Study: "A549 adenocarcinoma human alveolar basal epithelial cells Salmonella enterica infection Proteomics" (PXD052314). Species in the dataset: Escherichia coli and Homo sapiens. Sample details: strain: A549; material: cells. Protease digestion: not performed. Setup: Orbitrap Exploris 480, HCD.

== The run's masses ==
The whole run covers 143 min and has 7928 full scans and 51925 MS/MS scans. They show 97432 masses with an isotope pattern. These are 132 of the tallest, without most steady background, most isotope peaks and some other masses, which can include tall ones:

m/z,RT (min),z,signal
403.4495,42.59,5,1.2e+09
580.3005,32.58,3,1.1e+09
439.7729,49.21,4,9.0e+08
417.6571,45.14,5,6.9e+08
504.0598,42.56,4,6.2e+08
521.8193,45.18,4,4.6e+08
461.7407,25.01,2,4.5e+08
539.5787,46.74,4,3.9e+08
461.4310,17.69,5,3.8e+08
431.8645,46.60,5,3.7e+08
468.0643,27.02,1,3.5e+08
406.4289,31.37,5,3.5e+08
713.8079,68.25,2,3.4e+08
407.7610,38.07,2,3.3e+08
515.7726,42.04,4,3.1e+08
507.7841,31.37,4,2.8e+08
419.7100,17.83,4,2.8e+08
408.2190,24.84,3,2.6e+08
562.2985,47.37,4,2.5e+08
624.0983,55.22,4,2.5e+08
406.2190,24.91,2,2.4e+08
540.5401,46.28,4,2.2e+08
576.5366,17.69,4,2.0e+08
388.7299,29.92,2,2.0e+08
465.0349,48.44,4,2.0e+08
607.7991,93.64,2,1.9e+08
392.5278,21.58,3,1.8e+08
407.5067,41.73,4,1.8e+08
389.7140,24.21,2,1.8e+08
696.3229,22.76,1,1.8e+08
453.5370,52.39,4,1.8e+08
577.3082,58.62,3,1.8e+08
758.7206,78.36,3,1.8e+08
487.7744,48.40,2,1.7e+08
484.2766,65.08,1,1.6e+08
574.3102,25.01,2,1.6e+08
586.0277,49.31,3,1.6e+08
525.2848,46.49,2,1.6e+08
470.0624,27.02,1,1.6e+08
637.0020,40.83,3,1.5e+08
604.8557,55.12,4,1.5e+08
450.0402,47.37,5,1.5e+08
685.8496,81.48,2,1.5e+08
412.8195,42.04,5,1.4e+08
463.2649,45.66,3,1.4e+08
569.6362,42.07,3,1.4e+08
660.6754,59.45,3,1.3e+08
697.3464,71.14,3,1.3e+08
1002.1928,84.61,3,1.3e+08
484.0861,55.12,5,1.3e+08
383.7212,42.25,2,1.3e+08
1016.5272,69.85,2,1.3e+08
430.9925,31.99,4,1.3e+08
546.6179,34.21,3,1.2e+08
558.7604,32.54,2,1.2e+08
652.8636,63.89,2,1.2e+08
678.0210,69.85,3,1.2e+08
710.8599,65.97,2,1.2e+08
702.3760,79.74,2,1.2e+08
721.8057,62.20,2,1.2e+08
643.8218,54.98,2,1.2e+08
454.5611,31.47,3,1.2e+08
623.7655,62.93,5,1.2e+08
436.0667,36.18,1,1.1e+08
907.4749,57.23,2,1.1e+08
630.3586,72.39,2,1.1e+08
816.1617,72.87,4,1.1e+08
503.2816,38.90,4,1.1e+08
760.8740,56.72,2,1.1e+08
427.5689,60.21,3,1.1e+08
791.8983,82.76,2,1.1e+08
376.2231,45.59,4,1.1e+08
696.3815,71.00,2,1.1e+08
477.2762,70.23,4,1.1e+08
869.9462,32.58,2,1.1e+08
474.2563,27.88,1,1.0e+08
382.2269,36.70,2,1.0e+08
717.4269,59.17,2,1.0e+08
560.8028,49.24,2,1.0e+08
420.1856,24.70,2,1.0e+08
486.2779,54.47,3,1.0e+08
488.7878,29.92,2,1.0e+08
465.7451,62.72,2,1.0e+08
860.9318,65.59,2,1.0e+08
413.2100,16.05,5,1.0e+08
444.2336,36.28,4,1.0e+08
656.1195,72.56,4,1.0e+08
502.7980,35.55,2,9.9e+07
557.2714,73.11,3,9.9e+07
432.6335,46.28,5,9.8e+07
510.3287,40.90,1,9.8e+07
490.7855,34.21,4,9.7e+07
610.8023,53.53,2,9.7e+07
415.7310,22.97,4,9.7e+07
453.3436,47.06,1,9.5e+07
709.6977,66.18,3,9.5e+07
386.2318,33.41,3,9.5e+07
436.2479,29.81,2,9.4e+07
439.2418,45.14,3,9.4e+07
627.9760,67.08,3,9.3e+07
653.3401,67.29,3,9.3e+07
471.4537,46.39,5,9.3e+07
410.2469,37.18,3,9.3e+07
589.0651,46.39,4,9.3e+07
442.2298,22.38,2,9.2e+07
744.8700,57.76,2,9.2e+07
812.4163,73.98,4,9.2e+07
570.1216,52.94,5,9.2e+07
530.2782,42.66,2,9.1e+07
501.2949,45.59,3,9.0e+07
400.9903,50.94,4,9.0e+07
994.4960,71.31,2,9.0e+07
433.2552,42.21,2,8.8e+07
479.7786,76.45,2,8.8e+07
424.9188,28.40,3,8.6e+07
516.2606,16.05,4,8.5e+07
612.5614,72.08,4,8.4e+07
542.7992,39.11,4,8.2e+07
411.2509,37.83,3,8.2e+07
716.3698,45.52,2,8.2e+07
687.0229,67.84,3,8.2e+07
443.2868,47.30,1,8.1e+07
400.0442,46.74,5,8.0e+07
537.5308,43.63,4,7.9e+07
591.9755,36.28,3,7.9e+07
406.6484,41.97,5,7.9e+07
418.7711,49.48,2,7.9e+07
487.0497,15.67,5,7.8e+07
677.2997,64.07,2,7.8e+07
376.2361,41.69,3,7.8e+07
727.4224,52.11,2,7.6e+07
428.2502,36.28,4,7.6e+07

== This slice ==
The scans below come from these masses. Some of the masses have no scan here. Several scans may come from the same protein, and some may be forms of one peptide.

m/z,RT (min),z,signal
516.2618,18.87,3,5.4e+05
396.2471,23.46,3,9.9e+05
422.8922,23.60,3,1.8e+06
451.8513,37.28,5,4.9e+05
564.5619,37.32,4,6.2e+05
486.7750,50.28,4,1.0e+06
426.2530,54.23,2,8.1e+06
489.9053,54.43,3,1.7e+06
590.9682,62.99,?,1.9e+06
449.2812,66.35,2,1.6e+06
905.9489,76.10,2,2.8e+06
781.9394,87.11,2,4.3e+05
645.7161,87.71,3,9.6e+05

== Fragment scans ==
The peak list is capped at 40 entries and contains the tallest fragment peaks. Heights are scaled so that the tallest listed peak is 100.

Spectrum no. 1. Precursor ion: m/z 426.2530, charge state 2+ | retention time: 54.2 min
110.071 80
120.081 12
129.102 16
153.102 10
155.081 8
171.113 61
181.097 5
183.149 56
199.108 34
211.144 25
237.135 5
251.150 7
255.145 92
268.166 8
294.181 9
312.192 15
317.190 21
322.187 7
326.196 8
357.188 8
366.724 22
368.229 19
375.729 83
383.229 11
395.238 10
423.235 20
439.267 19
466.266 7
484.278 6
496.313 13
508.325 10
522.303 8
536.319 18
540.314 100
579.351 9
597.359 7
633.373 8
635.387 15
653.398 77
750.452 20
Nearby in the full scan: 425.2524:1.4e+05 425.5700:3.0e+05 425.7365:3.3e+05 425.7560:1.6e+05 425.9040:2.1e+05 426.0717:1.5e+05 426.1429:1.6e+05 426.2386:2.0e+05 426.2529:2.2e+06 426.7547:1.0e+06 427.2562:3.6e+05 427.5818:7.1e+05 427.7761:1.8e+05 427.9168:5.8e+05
Annotated peaks: 255.15 = y2+ +HV, 368.23 = y3+ +L, 439.27 = y4+ +A, 540.31 = y5+ +T, 653.40 = y6+ +L, 750.45 = y7+ +P, 375.73 = y7++, 199.11 = b2+ +TP, 312.19 = b3+ +L, 484.28 = b5+ +TA, 597.36 = b6+ +L, 237.14 = y2-H2O+, 522.30 = y5-H2O+, 635.39 = y6-H2O+, 366.72 = y7-H2O++, 181.10 = b2-H2O+, 294.18 = b3-H2O+, 466.27 = b5-H2O+, 579.35 = b6-H2O+, 171.11 = a2+, 183.15 = internal-PL-CO, 211.14 = internal-PL, 251.15 = internal-LH, 322.19 = internal-ALH, 383.23 = internal-PLTA, 423.24 = internal-TALH, 496.31 = internal-PLTAL, 633.37 = internal-PLTALH, 110.07 = immonium H
Candidate sequences:
* TPLTALHV | confident, 99%

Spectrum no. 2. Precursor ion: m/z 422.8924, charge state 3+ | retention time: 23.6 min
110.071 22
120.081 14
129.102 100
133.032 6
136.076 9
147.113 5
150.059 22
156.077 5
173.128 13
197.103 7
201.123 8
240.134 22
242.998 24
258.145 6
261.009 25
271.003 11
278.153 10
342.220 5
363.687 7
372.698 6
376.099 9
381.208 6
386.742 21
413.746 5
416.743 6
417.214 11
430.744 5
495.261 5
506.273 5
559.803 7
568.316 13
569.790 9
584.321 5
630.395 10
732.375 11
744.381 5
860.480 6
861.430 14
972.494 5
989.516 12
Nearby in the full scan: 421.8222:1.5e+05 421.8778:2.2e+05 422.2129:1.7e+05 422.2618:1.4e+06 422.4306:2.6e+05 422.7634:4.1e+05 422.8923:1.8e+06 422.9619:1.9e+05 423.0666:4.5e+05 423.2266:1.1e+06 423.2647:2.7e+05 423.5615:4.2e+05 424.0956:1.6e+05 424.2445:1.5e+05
Annotated peaks: 150.06 = y1+ +M, 278.15 = y2+ +K, 506.27 = y4+ +VE, 569.79 = y9++, 381.21 = b6++, 860.48 = b7+ +V, 430.74 = b7++, 989.52 = b8+ +E, 495.26 = b8++, 744.38 = b6-NH3+, 372.70 = b6-NH3++, 972.49 = b8-NH3+, 417.21 = prec-NH3+++, 120.08 = immonium F
Candidate sequences:
* KNRNFTVEKM | confident, 99%

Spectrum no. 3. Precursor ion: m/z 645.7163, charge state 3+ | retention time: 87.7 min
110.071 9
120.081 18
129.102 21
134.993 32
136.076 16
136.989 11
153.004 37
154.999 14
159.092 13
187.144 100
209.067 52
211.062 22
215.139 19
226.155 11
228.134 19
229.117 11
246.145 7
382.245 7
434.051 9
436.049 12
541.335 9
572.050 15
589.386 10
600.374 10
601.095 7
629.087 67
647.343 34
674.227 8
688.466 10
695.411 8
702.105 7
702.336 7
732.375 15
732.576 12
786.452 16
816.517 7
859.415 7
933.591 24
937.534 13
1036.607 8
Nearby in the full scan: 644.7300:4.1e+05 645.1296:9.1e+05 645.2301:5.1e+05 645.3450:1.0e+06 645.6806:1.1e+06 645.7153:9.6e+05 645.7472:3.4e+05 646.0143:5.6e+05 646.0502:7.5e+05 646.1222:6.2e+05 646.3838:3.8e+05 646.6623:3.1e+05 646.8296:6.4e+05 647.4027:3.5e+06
Annotated peaks: 600.37 = y6+, 786.45 = y7+ +W, 541.34 = b5+, 695.41 = b7+ +PG, 937.53 = b9+ +IE, 1036.61 = b10+ +V, 159.09 = immonium W
Candidate sequences:
* GEKLLPGIEVLWTGPKVV | fairly confident, 90%

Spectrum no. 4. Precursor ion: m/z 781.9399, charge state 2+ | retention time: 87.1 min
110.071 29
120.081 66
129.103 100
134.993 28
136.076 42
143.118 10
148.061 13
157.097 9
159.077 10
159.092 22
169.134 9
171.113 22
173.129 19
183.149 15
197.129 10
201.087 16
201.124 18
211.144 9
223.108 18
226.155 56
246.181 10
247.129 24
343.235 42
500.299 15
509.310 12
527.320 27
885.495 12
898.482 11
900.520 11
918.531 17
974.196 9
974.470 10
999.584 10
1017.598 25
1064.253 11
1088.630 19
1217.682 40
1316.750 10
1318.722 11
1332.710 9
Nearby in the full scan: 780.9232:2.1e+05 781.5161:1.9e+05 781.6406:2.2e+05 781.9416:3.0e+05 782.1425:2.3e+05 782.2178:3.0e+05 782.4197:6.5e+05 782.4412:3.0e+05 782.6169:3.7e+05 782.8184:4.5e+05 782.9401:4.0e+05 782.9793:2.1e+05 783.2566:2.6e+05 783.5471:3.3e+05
Annotated peaks: 148.06 = y1+ +E, 247.13 = y2+ +V, 918.53 = b8+, 1017.60 = b9+ +V, 509.31 = b9++, 1088.63 = b10+ +A, 1217.68 = b11+ +E, 1316.75 = b12+ +V, 900.52 = b8-H2O+, 999.58 = b9-H2O+, 500.30 = b9-H2O++, 136.08 = immonium Y
Candidate sequences:
* KGILEYLTVAEVVE | fairly confident, 90%

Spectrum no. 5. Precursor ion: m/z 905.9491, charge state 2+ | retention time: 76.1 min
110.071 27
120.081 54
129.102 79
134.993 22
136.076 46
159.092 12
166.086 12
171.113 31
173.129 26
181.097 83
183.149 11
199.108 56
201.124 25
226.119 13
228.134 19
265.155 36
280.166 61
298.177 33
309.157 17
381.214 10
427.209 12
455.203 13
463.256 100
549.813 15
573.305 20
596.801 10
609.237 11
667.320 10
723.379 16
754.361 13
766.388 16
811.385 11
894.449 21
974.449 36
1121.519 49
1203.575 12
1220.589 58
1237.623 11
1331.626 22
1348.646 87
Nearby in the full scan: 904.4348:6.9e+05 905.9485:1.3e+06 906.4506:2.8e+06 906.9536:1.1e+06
Annotated peaks: 166.09 = y1+ +F, 265.16 = y2+ +V, 463.26 = y4+ +PT, 455.20 = b5+, 754.36 = b8+ +GNK, 811.39 = b9+ +G, 974.45 = b10+ +Y, 1121.52 = b11+ +F, 1220.59 = b12+ +V, 1348.65 = b13+ +Q, 573.31 = y5-H2O+, 609.24 = b7-NH3+, 1331.63 = b13-NH3+, 427.21 = a5+, 171.11 = internal-PT-CO, 173.13 = internal-TV-CO, 181.10 = internal-PT-H2O, 199.11 = internal-PT, 201.12 = internal-TV, 226.12 = internal-QP, 228.13 = internal-VQ, 280.17 = internal-PTV-H2O, 298.18 = internal-PTV, 120.08 = immonium F, 136.08 = immonium Y, 159.09 = immonium W
Candidate sequences:
* GGGPWGNKGYFVQPTVF | confident, 99%

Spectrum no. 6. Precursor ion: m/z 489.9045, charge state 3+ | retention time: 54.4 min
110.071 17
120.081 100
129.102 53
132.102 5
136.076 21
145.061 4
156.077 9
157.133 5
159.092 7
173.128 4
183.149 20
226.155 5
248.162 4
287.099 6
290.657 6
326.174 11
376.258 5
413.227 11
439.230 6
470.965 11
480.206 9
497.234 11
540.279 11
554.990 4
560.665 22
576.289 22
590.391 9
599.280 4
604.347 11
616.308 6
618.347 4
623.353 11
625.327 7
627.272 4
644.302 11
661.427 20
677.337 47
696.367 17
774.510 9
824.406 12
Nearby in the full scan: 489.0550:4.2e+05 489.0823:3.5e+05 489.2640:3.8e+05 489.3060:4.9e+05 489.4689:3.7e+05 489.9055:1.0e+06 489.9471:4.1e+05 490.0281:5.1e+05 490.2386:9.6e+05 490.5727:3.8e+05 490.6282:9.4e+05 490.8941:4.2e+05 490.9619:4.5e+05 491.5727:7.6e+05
Annotated peaks: 156.08 = y1+ +H, 413.23 = y3+ +TR, 576.29 = y4+ +Y, 677.34 = y5+ +T, 824.41 = y6+ +F, 326.17 = b3+ +PID, 497.23 = b5+ +GN, 644.30 = b6+ +F, 480.21 = b5-NH3+, 627.27 = b6-NH3+, 183.15 = a2+, 616.31 = a6+, 287.10 = internal-DGN, 110.07 = immonium H, 120.08 = immonium F, 136.08 = immonium Y
Candidate sequences:
* PIDGNFFTYTRH | confident, 99%

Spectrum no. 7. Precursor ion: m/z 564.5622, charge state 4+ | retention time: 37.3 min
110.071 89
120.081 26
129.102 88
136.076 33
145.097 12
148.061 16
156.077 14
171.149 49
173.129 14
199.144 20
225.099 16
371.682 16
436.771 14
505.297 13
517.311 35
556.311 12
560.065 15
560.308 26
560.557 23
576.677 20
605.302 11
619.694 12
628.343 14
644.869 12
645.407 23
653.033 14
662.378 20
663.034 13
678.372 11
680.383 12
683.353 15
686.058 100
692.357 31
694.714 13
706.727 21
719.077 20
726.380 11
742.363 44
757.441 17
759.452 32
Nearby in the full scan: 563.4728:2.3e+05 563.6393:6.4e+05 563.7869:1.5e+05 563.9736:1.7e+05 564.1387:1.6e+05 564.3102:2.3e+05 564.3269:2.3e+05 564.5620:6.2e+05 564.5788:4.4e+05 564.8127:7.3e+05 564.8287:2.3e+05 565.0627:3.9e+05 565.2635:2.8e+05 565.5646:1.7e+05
Annotated peaks: 517.31 = y4+, 645.41 = y5+ +K, 759.45 = y6+ +N, 436.77 = y7++ +I, 644.87 = y11++, 757.44 = y13++ +PK, 505.30 = y13+++, 706.73 = y18+++, 225.10 = b2+ +HS, 742.36 = b6+, 371.68 = b6++, 692.36 = b12++, 683.35 = b12-H2O++, 560.07 = prec-H2O++++, 560.31 = prec-NH3++++, 110.07 = immonium H, 120.08 = immonium F, 560.56 = prec-NH3++++ isotope
Candidate sequences:
* HSFVRDPKTSLDINKTRQI | fairly confident, 90%

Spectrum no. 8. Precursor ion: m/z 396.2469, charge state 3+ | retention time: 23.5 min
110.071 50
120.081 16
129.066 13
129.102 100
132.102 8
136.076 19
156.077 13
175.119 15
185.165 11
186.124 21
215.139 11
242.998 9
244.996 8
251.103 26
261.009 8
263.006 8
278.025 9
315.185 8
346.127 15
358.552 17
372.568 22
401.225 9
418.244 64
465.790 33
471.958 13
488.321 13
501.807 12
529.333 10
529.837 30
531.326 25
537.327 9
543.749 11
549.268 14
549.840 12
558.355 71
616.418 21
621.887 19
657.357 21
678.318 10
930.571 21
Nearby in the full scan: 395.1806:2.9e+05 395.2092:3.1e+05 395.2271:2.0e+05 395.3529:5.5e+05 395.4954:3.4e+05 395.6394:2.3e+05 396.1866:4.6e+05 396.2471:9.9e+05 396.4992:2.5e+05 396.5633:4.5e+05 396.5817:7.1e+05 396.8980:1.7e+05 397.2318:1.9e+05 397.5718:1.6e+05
Annotated peaks: 132.10 = y1+ +L, 488.32 = y4+ +RVT, 616.42 = y5+ +K, 930.57 = y8+ +SNL, 465.79 = y8++, 529.84 = y9++ +K, 558.36 = y10++ +G, 372.57 = y10+++, 129.07 = b2+ +AG, 215.14 = y2-H2O+, 549.84 = y10-NH3++, 120.08 = b3-H2O++
Candidate sequences:
* AGKSNLKRVTL | confident, 99%

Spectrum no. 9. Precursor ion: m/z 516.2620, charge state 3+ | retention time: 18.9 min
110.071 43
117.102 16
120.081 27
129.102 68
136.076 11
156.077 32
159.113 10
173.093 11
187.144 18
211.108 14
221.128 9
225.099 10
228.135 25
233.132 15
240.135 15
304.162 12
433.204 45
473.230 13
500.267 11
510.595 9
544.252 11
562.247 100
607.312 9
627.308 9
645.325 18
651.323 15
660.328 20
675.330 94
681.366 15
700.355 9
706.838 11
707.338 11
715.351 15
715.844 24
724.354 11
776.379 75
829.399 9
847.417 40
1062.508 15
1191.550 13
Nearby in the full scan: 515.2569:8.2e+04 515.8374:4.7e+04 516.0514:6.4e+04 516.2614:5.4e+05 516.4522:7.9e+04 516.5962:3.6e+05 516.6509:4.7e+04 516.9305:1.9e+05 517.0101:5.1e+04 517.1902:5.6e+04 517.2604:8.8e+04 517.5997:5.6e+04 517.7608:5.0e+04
Annotated peaks: 304.16 = y2+ +RE, 433.20 = y3+ +E, 562.25 = y4+ +E, 675.33 = y5+ +L, 776.38 = y6+ +T, 847.42 = y7+ +A, 1062.51 = y9+ +SQ, 1191.55 = y10+ +E, 660.33 = y11++ +K, 724.35 = y12++ +Q, 228.14 = b2+ +VQ, 829.40 = y7-H2O+, 651.32 = y11-H2O++, 715.35 = y12-H2O++, 715.84 = y12-NH3++, 211.11 = b2-NH3+, 173.09 = internal-AT
Candidate sequences:
* VQKESQATLEERE | confident, 99%

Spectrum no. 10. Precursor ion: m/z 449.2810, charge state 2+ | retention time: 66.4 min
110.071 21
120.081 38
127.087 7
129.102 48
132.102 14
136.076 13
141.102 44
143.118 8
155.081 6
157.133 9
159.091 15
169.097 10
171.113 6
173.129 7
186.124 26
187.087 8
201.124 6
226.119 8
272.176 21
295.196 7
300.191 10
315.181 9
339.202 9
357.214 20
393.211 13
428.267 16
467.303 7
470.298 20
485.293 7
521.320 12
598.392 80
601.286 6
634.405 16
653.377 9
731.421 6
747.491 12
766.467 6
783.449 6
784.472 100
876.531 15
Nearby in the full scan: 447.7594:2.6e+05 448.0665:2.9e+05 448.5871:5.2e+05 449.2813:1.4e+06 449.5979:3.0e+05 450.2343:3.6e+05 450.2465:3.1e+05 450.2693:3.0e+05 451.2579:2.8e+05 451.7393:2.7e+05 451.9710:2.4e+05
Annotated peaks: 132.10 = y1+ +L, 300.19 = y3+ +PA, 357.21 = y4+ +G, 470.30 = y5+ +I, 598.39 = y6+ +K, 784.47 = y7+ +W, 428.27 = b3+ +IWK, 766.47 = b7+, 339.20 = y4-H2O+, 272.18 = a2+, 127.09 = internal-GP-CO, 141.10 = internal-PA-CO, 143.12 = internal-IG-CO, 155.08 = internal-GP, 169.10 = internal-PA, 171.11 = internal-IG, 226.12 = internal-GPA, 315.18 = internal-WK, 159.09 = immonium W
Candidate sequences:
* IWKIGPAL | confident, 99%

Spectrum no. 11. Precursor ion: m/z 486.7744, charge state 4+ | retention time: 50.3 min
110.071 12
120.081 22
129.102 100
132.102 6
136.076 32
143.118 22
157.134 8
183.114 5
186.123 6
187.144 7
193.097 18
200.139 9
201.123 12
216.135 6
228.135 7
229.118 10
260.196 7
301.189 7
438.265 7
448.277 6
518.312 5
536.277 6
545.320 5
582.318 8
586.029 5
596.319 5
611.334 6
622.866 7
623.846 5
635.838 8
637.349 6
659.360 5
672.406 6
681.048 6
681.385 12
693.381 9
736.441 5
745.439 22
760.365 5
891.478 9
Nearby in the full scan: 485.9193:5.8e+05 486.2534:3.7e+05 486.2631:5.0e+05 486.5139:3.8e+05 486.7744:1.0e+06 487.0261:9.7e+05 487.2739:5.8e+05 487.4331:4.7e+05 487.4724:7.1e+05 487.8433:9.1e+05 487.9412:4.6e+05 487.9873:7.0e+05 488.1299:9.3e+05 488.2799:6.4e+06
Annotated peaks: 623.85 = y11++, 659.36 = y12++ +A, 582.32 = y16+++, 200.14 = b2+ +AK, 693.38 = b13++, 229.12 = y2-H2O+, 183.11 = b2-NH3+, 681.39 = b7-NH3+
Candidate sequences:
* AKDIAKASDEVTRLAKEV | tentative, 60%

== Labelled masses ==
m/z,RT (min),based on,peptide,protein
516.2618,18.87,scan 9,VQKESQATLEERE,OGA
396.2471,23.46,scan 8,AGKSNLKRVTL,ALDH1A1
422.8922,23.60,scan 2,KNRNFTVEKM,VCL
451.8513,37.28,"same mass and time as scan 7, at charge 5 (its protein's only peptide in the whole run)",HSFVRDPKTSLDINKTRQI,KSR1 (rests on one peptide)
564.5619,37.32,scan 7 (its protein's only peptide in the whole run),HSFVRDPKTSLDINKTRQI,KSR1 (rests on one peptide)
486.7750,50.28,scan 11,AKDIAKASDEVTRLAKEV (uncertain),"VCL, if the peptide is right"
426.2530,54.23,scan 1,TPLTALHV,ALDH1A1
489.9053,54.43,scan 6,PIDGNFFTYTRH,ALDH1A1
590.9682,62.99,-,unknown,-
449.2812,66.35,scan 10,IWKIGPAL,ALDH1A1
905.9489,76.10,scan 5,GGGPWGNKGYFVQPTVF,ALDH1A1
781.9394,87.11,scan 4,KGILEYLTVAEVVE,VCL
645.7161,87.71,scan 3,GEKLLPGIEVLWTGPKVV,OGA

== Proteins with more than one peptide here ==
- Scans 1, 5, 6, 8 and 10: 5 peptides of Aldehyde dehydrogenase 1A1 (ALDH1A1, P00352). These scans cover residues 146-157, 177-184, 198-205, 258-268 and 371-387 of its 501 residues.
- Scans 2 and 4: 2 peptides of Vinculin (VCL, P18206). These scans cover residues 139-152 and 228-237 of its 1134 residues. Scan 11 may belong here too.
- Scans 3 and 9: 2 peptides of Protein O-GlcNAcase (OGA, O60502). These scans cover residues 2-14 and 238-255 of its 916 residues.